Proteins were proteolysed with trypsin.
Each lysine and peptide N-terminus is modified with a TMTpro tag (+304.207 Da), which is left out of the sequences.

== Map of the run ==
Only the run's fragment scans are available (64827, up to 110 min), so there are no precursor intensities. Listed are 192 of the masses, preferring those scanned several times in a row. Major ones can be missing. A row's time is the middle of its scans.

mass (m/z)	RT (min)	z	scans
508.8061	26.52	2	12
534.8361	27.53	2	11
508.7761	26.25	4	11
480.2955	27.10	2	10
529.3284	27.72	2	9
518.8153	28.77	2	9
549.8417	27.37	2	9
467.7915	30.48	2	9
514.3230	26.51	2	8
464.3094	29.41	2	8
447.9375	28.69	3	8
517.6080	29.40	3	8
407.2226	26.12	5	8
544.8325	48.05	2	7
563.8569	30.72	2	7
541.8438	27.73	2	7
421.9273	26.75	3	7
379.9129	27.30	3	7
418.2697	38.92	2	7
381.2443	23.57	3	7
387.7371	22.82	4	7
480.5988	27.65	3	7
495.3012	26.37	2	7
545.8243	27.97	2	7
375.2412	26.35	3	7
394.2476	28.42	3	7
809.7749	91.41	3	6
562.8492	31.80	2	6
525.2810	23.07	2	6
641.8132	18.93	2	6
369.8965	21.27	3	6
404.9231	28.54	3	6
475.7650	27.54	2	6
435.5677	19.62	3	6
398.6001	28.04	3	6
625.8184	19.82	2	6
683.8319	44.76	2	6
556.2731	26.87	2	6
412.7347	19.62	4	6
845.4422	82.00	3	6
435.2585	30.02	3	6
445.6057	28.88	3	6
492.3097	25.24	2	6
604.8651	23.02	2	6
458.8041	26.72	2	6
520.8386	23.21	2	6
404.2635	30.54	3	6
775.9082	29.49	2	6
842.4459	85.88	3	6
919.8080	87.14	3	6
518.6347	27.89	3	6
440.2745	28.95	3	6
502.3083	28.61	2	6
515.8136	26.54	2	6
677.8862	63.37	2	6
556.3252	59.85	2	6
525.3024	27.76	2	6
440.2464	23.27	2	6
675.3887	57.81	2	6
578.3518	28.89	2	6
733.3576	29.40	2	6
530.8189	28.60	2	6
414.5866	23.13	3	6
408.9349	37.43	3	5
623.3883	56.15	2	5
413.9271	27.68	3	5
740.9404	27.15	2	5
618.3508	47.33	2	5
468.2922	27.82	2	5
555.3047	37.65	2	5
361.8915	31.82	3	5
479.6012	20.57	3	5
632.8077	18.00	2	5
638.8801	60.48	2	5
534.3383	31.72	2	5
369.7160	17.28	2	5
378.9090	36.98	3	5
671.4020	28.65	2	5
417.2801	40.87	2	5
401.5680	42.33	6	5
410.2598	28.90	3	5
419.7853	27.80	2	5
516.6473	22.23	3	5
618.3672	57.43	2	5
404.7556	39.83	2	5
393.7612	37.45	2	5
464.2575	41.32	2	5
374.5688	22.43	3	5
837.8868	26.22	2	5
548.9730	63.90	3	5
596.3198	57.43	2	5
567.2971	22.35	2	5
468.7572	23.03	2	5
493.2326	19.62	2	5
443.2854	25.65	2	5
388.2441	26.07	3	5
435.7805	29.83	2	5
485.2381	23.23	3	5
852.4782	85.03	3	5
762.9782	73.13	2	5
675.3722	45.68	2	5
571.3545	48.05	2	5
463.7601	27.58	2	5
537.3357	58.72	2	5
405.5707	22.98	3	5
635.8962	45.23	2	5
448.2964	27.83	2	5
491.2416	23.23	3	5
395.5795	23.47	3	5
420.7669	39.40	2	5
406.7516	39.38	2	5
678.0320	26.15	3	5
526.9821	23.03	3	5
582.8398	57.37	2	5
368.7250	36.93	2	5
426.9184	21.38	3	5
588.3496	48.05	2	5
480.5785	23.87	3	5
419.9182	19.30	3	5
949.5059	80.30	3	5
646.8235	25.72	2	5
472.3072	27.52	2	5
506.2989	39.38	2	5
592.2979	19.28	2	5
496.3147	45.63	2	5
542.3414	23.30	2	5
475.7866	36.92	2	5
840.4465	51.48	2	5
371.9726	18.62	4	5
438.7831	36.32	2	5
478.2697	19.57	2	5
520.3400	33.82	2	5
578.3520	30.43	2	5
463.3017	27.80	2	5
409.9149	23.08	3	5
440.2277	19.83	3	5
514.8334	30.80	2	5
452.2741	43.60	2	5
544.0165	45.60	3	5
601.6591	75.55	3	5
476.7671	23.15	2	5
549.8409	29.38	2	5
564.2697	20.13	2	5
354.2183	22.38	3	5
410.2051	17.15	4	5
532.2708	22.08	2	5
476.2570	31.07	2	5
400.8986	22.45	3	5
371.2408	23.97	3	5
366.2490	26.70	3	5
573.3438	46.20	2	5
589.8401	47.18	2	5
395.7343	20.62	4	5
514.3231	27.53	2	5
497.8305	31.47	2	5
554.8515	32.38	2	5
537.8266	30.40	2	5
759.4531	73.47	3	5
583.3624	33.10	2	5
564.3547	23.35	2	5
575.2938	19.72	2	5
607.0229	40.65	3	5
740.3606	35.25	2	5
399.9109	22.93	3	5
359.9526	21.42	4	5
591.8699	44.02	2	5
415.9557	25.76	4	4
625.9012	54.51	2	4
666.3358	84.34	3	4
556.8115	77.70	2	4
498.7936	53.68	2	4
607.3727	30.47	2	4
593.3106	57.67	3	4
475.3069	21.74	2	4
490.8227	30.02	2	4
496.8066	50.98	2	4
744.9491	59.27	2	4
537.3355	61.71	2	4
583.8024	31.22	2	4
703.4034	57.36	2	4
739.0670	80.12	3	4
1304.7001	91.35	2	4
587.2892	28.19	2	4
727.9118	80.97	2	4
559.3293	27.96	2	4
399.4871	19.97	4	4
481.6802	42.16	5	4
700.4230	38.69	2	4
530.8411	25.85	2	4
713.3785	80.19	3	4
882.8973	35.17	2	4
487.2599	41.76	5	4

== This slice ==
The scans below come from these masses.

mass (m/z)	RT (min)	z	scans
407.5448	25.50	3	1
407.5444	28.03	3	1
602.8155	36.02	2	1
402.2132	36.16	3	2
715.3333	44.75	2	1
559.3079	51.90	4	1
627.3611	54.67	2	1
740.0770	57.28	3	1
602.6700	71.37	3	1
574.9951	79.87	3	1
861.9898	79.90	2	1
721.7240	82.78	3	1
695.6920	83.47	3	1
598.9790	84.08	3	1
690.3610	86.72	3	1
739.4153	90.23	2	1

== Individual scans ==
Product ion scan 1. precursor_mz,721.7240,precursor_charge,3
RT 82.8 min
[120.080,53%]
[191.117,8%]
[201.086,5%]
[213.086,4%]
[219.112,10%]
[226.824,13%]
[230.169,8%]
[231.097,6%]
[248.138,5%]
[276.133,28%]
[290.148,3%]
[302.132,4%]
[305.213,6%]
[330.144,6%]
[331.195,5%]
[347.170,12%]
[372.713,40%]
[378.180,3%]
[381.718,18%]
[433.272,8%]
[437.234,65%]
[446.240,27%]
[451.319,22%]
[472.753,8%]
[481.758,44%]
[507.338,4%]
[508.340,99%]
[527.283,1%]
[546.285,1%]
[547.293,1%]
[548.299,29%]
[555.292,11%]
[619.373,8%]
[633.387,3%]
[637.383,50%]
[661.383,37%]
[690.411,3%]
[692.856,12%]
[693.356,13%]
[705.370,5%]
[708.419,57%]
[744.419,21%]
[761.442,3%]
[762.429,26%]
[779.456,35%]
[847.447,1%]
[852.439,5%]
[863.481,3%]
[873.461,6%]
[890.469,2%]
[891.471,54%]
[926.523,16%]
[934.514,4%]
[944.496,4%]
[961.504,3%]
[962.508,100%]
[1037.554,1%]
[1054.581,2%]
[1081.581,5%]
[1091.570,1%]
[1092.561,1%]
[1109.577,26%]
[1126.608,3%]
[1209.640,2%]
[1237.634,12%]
Interpreted peaks: {"y1 +K": 451.319, "y2 +G": 508.340, "y3 +E": 637.383, "y4 +A": 708.419, "y5 +A": 779.456, "y6 +F": 926.523, "y7 +Q": 1054.581, "b1 +Q": 433.272, "b2 +D": 548.299, "b3 +L": 661.383, "b4 +T": 762.429, "b5 +E": 891.471, "b6 +A": 962.508, "b7 +F": 1109.577, "b8 +Q": 1237.634, "y3-H2O": 619.373, "y4-H2O": 690.411, "y5-H2O": 761.442, "y5-NH3++": 381.718, "y7-NH3": 1037.554, "y10-NH3++": 692.856, "b4-H2O": 744.419, "b5-H2O": 873.461, "b6-H2O": 944.496, "b7-H2O": 1091.570, "a3": 633.387, "a5": 863.481, "a6": 934.514, "a7": 1081.581, "a8": 1209.640, "AF-CO internal": 191.117, "EA internal": 201.086, "TE-H2O internal": 213.086, "AF internal": 219.112, "TE internal": 231.097, "FQ-CO internal": 248.138, "FQ internal": 276.133, "FAA internal": 290.148, "TEA internal": 302.132, "AFQ internal": 347.170, "imm F": 120.080, "tag ion": 305.213, "y10-NH3++ iso1": 693.356}
Possible peptides:
1. QDLTEAFQFAAEGK	99%

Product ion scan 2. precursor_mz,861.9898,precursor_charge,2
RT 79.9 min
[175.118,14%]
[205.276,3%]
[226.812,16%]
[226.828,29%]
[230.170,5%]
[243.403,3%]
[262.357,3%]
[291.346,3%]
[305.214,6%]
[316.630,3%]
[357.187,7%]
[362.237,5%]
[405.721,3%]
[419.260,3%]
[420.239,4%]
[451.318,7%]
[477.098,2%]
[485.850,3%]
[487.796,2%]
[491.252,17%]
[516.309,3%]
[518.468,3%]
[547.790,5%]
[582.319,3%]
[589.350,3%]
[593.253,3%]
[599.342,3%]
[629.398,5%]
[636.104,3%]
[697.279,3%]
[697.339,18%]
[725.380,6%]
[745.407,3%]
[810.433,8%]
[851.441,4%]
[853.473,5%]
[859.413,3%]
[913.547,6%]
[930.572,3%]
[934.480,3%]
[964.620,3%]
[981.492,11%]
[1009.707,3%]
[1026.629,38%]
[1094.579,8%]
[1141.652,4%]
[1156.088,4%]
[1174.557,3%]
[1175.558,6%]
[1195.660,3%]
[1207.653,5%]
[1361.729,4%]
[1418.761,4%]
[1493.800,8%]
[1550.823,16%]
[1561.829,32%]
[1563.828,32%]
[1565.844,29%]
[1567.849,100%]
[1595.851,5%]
Interpreted peaks: {"y1 +R": 175.118, "y4 +LVE": 516.309, "y5 +I": 629.398, "y8 +NGL": 913.547, "y9 +I": 1026.629, "y10 +D": 1141.652, "y12 +GY": 1361.729, "b1 +G": 362.237, "b2 +G": 419.260, "b3 +Y": 582.319, "b4 +D": 697.339, "b5 +I": 810.433, "b7 +NG": 981.492, "b8 +L": 1094.579, "b9 +I": 1207.653, "prec-NH3++": 853.473, "tag ion": 305.214}
Possible peptides:
1. GGYDINGLILVER	99%

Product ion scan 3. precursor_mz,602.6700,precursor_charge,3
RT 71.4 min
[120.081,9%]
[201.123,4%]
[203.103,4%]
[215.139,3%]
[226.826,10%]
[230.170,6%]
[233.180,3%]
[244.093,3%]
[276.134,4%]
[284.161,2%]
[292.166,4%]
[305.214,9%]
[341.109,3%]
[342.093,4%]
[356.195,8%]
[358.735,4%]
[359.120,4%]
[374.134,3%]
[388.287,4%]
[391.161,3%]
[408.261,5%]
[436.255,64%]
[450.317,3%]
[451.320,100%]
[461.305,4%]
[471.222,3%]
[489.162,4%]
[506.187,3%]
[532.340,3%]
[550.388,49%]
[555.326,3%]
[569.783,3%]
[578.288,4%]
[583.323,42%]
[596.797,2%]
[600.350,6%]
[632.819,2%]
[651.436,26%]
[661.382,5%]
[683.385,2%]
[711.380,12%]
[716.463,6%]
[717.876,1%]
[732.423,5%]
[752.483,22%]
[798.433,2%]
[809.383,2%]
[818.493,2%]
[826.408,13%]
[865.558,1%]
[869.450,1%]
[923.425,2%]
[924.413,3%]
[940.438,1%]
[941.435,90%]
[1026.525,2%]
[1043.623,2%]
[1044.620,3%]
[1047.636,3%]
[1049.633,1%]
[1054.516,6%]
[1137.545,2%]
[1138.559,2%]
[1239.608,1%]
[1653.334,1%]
Interpreted peaks: {"y1 +K": 451.320, "y2 +V": 550.388, "y3 +T": 651.436, "y4 +T": 752.483, "b1 +M": 436.255, "b2 +F": 583.323, "b3 +Q": 711.380, "b4 +D": 826.408, "b5 +D": 941.435, "b6 +I": 1054.516, "b4-NH3": 809.383, "b5-H2O": 923.425, "b5-NH3": 924.413, "a1": 408.261, "a2": 555.326, "a3": 683.385, "a6": 1026.525, "TV internal": 201.123, "TT internal": 203.103, "IT internal": 215.139, "QD internal": 244.093, "FQ internal": 276.134, "QDD internal": 359.120, "FQD internal": 391.161, "FQDD internal": 506.187, "imm F": 120.081, "tag ion": 305.214}
Possible peptides:
1. MFQDDITTVK	99%

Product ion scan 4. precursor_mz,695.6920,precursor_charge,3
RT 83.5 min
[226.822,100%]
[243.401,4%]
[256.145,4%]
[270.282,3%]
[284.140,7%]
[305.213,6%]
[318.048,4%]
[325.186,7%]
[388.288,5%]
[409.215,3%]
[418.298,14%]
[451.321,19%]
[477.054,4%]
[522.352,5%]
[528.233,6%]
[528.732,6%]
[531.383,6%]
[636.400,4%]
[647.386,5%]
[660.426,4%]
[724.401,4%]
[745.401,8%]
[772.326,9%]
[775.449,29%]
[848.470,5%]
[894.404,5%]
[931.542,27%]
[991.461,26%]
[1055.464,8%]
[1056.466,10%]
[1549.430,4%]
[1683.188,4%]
Interpreted peaks: {"y3 +YAR": 409.215, "y6 +SM(ox)E": 772.326, "y8 +PW": 1055.464, "y8++": 528.233, "b1 +I": 418.298, "b2 +I": 531.383, "b3 +E": 660.426, "b4 +D": 775.449, "b6 +VG": 931.542, "y7-CH4SO": 894.404, "y8-CH4SO": 991.461, "tag ion": 305.213, "y8++ iso1": 528.732, "y8 iso1": 1056.466}
Possible peptides:
1. IIEDVGVPWSM(ox)EYAR	99%

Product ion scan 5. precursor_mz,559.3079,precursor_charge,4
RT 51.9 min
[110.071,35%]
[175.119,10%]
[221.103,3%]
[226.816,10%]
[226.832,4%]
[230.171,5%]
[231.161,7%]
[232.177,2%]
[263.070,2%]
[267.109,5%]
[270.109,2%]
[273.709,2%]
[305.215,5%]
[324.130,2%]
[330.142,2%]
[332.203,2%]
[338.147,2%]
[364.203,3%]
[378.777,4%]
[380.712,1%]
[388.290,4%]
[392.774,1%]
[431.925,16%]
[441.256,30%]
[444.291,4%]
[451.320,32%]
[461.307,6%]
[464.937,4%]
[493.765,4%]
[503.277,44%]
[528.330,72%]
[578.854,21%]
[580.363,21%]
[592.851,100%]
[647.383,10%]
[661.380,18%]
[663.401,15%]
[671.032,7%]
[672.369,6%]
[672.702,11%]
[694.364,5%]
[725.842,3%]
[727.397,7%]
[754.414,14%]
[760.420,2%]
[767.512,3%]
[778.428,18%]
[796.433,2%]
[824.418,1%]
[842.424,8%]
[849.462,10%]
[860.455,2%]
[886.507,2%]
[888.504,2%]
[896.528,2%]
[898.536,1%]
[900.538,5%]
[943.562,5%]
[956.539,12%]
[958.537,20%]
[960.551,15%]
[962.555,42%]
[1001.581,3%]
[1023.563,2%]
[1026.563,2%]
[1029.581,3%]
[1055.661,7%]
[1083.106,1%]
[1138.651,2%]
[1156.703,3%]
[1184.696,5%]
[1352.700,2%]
Interpreted peaks: {"y1 +K": 451.320, "y2 +E": 580.363, "y3 +M(ox)": 727.397, "y3++": 364.203, "y4 +D": 842.424, "y10++": 725.842, "b1++ +R": 231.161, "b4++ +IPI": 392.774, "b7 +VGD": 1055.661, "b7++": 528.330, "b8 +E": 1184.696, "b8++": 592.851, "b9++ +H": 661.380, "b9+++": 441.256, "b10+++ +A": 464.937, "b11++ +D": 754.414, "b11+++": 503.277, "y3-CH4SO": 663.401, "y3-CH4SO++": 332.203, "y4-CH4SO": 778.428, "y4-H2O": 824.418, "y5-CH4SO": 849.462, "b4-NH3": 767.512, "a8": 1156.703, "DM(ox) internal": 263.070, "EH internal": 267.109, "HAD internal": 324.130, "EHA internal": 338.147, "imm H": 110.071, "tag ion": 305.215}
Possible peptides:
1. RIPIVGDEHADM(ox)EK	99%

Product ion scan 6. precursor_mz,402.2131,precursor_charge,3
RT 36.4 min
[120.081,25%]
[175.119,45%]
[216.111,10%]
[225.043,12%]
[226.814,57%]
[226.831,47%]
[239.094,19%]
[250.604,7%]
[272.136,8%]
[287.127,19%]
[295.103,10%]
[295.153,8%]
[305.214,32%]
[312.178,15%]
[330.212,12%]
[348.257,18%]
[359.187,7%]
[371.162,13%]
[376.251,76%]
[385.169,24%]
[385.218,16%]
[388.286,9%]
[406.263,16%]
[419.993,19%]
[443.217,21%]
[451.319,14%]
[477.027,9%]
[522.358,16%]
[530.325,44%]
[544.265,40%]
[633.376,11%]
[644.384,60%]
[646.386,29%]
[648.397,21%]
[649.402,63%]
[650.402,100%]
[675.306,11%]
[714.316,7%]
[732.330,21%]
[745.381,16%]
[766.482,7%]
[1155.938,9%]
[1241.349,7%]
Interpreted peaks: {"y1 +R": 175.119, "y2 +H": 312.178, "y3 +M": 443.217, "y4 +T": 544.265, "y5 +M": 675.306, "y6 +G": 732.330, "b1 +A": 376.251, "b3 +PG": 530.325, "y2-NH3": 295.153, "y6-H2O": 714.316, "a1": 348.257, "tag ion": 305.214}
Possible peptides:
1. APGMTMHR	99%

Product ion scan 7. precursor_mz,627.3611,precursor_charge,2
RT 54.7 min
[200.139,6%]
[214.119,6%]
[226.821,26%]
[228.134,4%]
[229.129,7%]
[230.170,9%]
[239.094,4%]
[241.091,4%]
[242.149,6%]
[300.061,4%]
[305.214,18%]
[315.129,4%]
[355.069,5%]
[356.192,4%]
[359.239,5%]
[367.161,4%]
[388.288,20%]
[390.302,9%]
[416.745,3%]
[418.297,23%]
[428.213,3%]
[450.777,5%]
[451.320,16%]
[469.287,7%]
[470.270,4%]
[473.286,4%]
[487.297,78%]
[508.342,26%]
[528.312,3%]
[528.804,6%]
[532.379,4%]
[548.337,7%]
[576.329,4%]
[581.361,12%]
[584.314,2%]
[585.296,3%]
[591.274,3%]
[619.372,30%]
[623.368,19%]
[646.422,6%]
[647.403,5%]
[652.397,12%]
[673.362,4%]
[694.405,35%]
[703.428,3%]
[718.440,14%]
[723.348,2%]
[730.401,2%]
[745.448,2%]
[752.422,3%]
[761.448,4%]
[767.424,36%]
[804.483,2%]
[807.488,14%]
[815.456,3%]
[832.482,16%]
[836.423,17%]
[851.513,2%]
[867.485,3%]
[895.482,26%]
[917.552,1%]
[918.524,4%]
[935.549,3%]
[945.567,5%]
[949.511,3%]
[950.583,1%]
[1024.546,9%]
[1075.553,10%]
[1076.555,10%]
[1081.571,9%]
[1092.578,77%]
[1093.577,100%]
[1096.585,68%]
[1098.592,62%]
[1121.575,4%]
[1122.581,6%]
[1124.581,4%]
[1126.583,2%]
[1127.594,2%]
Interpreted peaks: {"y3 +LAR": 359.239, "y4 +Q": 487.297, "y6 +AD": 673.362, "y7 +Y": 836.423, "b1 +I": 418.297, "b2 +Y": 581.361, "b3 +A": 652.397, "b4 +D": 767.424, "b5 +Q": 895.482, "y2-NH3": 229.129, "y4-H2O": 469.287, "y4-NH3": 470.270, "y5-H2O": 584.314, "y5-NH3": 585.296, "a1": 390.302, "a5": 867.485, "ADQ internal": 315.129, "ADQL internal": 428.213, "tag ion": 305.214}
Possible peptides:
1. IYADQLAR	98%

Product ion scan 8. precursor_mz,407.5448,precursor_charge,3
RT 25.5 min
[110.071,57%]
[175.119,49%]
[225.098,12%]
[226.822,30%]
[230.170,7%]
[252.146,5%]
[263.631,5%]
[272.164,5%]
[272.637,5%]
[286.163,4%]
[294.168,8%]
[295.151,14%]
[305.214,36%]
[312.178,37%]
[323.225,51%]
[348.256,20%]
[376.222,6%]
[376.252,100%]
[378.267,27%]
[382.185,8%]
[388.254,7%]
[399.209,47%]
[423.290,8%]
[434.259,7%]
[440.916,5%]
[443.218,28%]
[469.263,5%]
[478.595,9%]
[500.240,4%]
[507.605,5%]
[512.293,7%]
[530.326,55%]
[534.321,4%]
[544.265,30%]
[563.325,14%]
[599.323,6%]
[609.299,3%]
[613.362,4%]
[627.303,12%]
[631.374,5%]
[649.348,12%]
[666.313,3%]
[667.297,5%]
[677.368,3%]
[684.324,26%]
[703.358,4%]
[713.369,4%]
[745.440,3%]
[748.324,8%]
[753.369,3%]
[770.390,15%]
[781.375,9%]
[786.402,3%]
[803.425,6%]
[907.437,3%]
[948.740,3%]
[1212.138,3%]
Against scan 6, the neutral mass is about 16.00 Da heavier. Recurring here: scan 6's b1, b3, y1, y2, y3 and y4. Shifted by that mass: that scan's y6 to 748.324.
Interpreted peaks: {"y1 +R": 175.119, "y2 +H": 312.178, "y3 +M": 443.218, "y4 +T": 544.265, "y4++": 272.637, "y6 +GM(ox)": 748.324, "b1 +A": 376.252, "b3 +PG": 530.326, "y2-H2O": 294.168, "y2-NH3": 295.151, "y4-H2O++": 263.631, "y5-CH4SO": 627.303, "y6-CH4SO": 684.324, "y7-CH4SO": 781.375, "b4-CH4SO": 613.362, "a1": 348.256, "imm H": 110.071, "tag ion": 305.214}
Possible peptides:
1. APGM(ox)TMHR	99%

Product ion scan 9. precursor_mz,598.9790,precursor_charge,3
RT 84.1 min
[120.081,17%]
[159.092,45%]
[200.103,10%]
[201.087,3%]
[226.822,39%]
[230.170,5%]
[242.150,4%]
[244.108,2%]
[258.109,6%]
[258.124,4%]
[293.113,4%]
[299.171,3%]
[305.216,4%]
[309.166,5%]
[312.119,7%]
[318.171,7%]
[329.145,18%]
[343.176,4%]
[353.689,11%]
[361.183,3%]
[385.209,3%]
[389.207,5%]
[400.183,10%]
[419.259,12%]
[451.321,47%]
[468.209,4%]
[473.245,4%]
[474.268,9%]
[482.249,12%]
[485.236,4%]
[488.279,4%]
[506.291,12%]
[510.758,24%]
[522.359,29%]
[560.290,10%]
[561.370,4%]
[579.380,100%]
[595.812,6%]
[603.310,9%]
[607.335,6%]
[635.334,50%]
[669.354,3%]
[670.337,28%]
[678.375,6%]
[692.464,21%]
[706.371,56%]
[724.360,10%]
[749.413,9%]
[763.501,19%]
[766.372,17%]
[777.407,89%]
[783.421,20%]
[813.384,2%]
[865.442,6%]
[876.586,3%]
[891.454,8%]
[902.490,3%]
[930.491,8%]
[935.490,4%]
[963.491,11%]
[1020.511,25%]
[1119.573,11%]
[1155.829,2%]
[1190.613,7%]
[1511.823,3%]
Interpreted peaks: {"y3 +GER": 361.183, "y4 +L": 474.268, "y5 +E": 603.310, "y6 +Y": 766.372, "y7 +V": 865.442, "b3 +YSD": 670.337, "b4 +L": 783.421, "b5 +F": 930.491, "y3-H2O": 343.176, "a5": 902.490, "imm F": 120.081, "tag ion": 305.216}
Possible peptides:
1. YSDLFVYELGER	90%
Looks chimeric with: NSEAAWGVAQEAIAIGAK/4 at m/z 599.34, with y1 451.321, b2 506.291, y2 522.359, y3 579.380, b3 635.334, y4 692.464, b4 706.371, y5 763.501, b5 777.407, y6 876.586, b6 963.491, b7 1020.511, b8 1119.573, b9 1190.613

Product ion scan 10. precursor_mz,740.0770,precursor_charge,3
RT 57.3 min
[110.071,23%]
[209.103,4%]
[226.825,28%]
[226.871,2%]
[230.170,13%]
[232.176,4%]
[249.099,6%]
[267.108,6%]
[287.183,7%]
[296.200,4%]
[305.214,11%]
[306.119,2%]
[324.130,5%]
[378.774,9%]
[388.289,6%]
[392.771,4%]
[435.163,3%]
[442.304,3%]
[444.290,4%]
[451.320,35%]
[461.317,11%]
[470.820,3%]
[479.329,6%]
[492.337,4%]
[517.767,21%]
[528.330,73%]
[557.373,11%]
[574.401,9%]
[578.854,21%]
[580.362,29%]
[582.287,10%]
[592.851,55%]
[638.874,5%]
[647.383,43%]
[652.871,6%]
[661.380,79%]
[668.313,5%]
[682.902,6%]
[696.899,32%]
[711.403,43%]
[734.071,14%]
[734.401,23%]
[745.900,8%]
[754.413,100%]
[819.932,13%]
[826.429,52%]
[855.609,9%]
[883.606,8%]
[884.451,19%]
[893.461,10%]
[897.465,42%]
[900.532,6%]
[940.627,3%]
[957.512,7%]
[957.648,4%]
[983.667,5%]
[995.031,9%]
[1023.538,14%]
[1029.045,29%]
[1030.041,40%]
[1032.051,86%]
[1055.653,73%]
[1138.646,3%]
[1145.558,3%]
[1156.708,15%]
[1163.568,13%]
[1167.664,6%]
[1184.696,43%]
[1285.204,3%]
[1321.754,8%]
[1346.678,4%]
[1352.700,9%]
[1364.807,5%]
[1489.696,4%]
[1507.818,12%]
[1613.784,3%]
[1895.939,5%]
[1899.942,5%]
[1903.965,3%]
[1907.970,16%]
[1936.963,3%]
Against scan 5, this peptide measures about 15.99 Da lighter. Recurring here: that scan's b7, b7++, b8, b8++, b9++, b11++, y1 and y2. Shifted by that mass: scan 5's y3 to 711.403, y4 to 826.429.
Interpreted peaks: {"y1 +K": 451.320, "y2 +E": 580.362, "y3 +M": 711.403, "y4 +D": 826.429, "y5 +A": 897.465, "y6++ +H": 517.767, "y7 +E": 1163.568, "y7++": 582.287, "y9++ +GD": 668.313, "b1 +R": 461.317, "b2 +I": 574.401, "b4++ +PI": 392.771, "b5 +V": 883.606, "b5++": 442.304, "b6 +G": 940.627, "b6++": 470.820, "b7 +D": 1055.653, "b7++": 528.330, "b8 +E": 1184.696, "b8++": 592.851, "b9 +H": 1321.754, "b9++": 661.380, "b10++ +A": 696.899, "b11 +D": 1507.818, "b11++": 754.413, "b12++ +M": 819.932, "b13++ +E": 884.451, "y7-H2O": 1145.558, "b2-NH3": 557.373, "b8-NH3": 1167.664, "b9-NH3++": 652.871, "b11-NH3++": 745.900, "a5": 855.609, "a8": 1156.708, "prec-H2O+++": 734.071, "prec-NH3+++": 734.401, "HA internal": 209.103, "EH-H2O internal": 249.099, "EH internal": 267.108, "HAD internal": 324.130, "imm H": 110.071, "tag ion": 305.214}
Possible peptides:
1. RIPIVGDEHADMEK	99%

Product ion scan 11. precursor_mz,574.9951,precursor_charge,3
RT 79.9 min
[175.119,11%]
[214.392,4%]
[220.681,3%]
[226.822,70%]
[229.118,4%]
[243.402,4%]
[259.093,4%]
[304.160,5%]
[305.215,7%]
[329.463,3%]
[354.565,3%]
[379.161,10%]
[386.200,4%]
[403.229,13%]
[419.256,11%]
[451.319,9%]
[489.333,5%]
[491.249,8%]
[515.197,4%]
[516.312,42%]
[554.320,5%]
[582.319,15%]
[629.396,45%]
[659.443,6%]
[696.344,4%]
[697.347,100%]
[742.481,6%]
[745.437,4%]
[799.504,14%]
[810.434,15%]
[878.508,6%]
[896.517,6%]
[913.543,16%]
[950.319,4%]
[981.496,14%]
Same neutral mass as scan 2, at another charge and at about the same time. Shared peaks include scan 2's b3, b4, b5, b7, y1, y4, y5 and y8.
Interpreted peaks: {"y1 +R": 175.119, "y2 +E": 304.160, "y3 +V": 403.229, "y4 +L": 516.312, "y5 +I": 629.396, "y6 +L": 742.481, "y7 +G": 799.504, "y8 +N": 913.543, "b2 +GG": 419.256, "b3 +Y": 582.319, "b4 +D": 697.347, "b5 +I": 810.434, "b7 +NG": 981.496, "y3-NH3": 386.200, "y8-NH3": 896.517, "a3": 554.320, "DI internal": 229.118, "tag ion": 305.215}
Possible peptides:
1. GGYDINGLILVER	99%

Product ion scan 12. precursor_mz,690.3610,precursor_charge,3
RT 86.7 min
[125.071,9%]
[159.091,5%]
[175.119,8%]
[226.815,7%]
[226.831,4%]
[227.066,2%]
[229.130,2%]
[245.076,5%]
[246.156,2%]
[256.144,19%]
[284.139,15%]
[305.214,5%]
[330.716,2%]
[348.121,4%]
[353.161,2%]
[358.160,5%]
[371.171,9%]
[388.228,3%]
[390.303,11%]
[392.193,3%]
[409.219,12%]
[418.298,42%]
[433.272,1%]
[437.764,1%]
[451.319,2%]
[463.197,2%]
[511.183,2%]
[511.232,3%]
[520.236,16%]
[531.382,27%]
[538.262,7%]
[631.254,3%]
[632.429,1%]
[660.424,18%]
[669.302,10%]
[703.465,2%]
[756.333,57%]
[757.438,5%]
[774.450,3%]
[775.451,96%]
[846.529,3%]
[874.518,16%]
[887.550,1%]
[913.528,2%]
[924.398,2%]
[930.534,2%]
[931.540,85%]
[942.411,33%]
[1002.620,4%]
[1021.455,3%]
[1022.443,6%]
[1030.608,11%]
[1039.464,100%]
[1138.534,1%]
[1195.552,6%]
Against scan 4, the neutral mass is about 15.99 Da lighter. Shared peaks include scan 4's b1, b2, b3, b4, b6 and y3. Shifted by that mass, divided by the ion's charge: scan 4's y6 to 756.333, y8 to 1039.464, y8++ to 520.236.
Interpreted peaks: {"y1 +R": 175.119, "y2 +A": 246.156, "y3 +Y": 409.219, "y4 +E": 538.262, "y5 +M": 669.302, "y6 +S": 756.333, "y7 +W": 942.411, "y8 +P": 1039.464, "y8++": 520.236, "y9 +V": 1138.534, "y10 +G": 1195.552, "b1 +I": 418.298, "b2 +I": 531.382, "b3 +E": 660.424, "b4 +D": 775.451, "b5 +V": 874.518, "b6 +G": 931.540, "b7 +V": 1030.608, "y2-NH3": 229.130, "y3-NH3": 392.193, "y7-H2O": 924.398, "y7-NH3++": 463.197, "y8-H2O": 1021.455, "y8-NH3": 1022.443, "y8-H2O++": 511.232, "b4-H2O": 757.438, "b6-H2O": 913.528, "a1": 390.303, "a3": 632.429, "a5": 846.529, "a7": 1002.620, "ED-H2O internal": 227.066, "ED internal": 245.076, "PW-CO internal": 256.144, "PW internal": 284.139, "SME internal": 348.121, "PWS-H2O internal": 353.161, "IED internal": 358.160, "PWS internal": 371.171, "SMEY internal": 511.183, "PWSME internal": 631.254, "imm W": 159.091, "tag ion": 305.214}
Possible peptides:
1. IIEDVGVPWSMEYAR	99%

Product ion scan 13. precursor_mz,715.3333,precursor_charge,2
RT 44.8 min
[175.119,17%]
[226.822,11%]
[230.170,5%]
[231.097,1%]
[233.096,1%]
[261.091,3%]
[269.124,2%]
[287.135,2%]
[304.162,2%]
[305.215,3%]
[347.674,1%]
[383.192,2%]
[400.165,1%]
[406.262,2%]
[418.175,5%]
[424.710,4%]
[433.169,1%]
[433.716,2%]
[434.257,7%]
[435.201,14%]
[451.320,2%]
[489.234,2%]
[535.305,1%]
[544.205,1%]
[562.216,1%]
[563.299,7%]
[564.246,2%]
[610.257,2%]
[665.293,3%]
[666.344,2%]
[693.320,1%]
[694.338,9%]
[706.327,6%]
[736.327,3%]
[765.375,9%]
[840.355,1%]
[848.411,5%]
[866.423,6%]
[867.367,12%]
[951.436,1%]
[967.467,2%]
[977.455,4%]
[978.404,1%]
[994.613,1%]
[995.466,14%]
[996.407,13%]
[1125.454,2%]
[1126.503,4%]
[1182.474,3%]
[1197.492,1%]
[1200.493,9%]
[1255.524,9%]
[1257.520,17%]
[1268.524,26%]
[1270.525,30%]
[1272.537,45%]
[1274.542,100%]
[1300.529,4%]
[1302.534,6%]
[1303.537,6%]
Interpreted peaks: {"y1 +R": 175.119, "y2 +E": 304.162, "y3 +M": 435.201, "y4 +E": 564.246, "y5 +T": 665.293, "y6 +A": 736.327, "y7 +M": 867.367, "y8 +E": 996.407, "b1 +E": 434.257, "b2 +E": 563.299, "b3 +M": 694.338, "b4 +A": 765.375, "b5 +T": 866.423, "b6 +E": 995.466, "b7 +M": 1126.503, "y2-NH3": 287.135, "y3-NH3": 418.175, "y8-H2O": 978.404, "b5-H2O": 848.411, "b6-H2O": 977.455, "a1": 406.262, "a2": 535.305, "a3": 666.344, "a6": 967.467, "prec-H2O++": 706.327, "tag ion": 305.215}
Possible peptides:
1. EEMATEMER	99%

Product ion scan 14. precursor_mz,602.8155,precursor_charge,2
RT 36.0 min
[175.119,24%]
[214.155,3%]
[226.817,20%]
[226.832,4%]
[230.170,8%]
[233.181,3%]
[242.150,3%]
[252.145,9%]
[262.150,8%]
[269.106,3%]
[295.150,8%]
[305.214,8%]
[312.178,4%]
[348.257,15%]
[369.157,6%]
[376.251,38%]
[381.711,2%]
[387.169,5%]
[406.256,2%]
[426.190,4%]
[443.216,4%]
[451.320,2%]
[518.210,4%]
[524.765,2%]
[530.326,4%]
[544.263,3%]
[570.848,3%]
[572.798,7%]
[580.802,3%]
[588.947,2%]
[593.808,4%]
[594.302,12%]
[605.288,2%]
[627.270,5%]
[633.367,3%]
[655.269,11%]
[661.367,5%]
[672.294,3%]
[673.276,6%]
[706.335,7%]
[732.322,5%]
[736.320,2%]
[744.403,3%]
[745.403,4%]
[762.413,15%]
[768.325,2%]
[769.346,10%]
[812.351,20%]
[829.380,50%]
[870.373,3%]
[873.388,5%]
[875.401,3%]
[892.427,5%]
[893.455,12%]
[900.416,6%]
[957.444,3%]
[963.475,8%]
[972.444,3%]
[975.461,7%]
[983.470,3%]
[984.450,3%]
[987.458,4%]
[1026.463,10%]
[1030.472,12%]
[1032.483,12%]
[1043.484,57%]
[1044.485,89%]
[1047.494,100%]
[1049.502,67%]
The same neutral mass as scan 6, at another charge and at about the same time. The peaks in common include scan 6's b1, b3, y1, y2, y3, y4 and y6.
Interpreted peaks: {"y1 +R": 175.119, "y2 +H": 312.178, "y3 +M": 443.216, "y4 +T": 544.263, "y6 +GM": 732.322, "y7 +P": 829.380, "b1 +A": 376.251, "b3 +PG": 530.326, "b4 +M": 661.367, "b5 +T": 762.413, "b6 +M": 893.455, "y2-NH3": 295.150, "y3-NH3": 426.190, "y7-NH3": 812.351, "b5-H2O": 744.403, "a1": 348.257, "a4": 633.367, "prec-H2O++": 593.808, "prec-NH3++": 594.302, "PGMT internal": 387.169, "PGMTM internal": 518.210, "PGMTMH internal": 655.269, "tag ion": 305.214}
Possible peptides:
1. APGMTMHR	99%

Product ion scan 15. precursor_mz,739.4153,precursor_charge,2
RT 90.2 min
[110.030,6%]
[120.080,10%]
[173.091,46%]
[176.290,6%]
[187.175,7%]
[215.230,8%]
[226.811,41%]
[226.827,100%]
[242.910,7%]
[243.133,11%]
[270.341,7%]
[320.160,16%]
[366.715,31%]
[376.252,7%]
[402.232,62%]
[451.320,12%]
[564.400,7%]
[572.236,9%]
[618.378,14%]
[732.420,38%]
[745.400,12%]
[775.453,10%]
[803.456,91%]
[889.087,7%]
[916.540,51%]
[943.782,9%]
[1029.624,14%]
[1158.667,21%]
Interpreted peaks: {"y2 +PG": 173.091, "y3 +F": 320.160, "b1 +A": 376.252, "b3 +LE": 618.378, "b4 +N": 732.420, "b5 +A": 803.456, "b6 +L": 916.540, "b7 +L": 1029.624, "b8 +E": 1158.667, "LE internal": 243.133, "imm F": 120.080}
Possible peptides:
1. ALENALLEFPG	99%

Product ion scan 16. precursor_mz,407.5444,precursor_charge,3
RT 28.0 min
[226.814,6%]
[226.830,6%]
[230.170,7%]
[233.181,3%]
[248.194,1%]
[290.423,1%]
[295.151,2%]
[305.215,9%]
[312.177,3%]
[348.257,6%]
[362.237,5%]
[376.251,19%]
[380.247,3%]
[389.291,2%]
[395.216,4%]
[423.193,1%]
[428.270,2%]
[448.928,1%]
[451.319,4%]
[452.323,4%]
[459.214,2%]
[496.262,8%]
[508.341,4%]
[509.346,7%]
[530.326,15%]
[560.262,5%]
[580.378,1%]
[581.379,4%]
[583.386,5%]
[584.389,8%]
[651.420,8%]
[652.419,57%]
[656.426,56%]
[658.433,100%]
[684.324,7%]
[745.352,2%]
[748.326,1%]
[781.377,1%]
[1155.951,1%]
The same precursor as scan 8, but 3 min later. A modification may sit on another residue here, which would move the fragments between the two sites. The peaks in common include that scan's b1, b3, y2 and y6.
Interpreted peaks: {"y2 +HR": 312.177, "y3 +M(ox)": 459.214, "y4 +T": 560.262, "y6 +GM": 748.326, "y7++ +P": 423.193, "b1 +A": 376.251, "b3 +PG": 530.326, "y2-NH3": 295.151, "y3-CH4SO": 395.216, "y4-CH4SO": 496.262, "y6-CH4SO": 684.324, "y7-CH4SO": 781.377, "a1": 348.257, "tag ion": 305.215}
Possible peptides:
1. APGMTM(ox)HR	90%

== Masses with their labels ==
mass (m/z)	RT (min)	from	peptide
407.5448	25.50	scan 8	APGM(ox)TMHR
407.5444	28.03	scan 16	APGMTM(ox)HR
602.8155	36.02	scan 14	APGMTMHR
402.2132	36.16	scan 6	APGMTMHR
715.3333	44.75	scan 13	EEMATEMER
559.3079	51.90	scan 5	RIPIVGDEHADM(ox)EK
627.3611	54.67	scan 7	IYADQLAR
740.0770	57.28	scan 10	RIPIVGDEHADMEK
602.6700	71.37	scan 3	MFQDDITTVK
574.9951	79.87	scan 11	GGYDINGLILVER
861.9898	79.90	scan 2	GGYDINGLILVER
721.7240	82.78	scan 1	QDLTEAFQFAAEGK
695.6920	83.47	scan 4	IIEDVGVPWSM(ox)EYAR
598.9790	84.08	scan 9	YSDLFVYELGER
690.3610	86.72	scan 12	IIEDVGVPWSMEYAR
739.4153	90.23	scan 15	ALENALLEFPG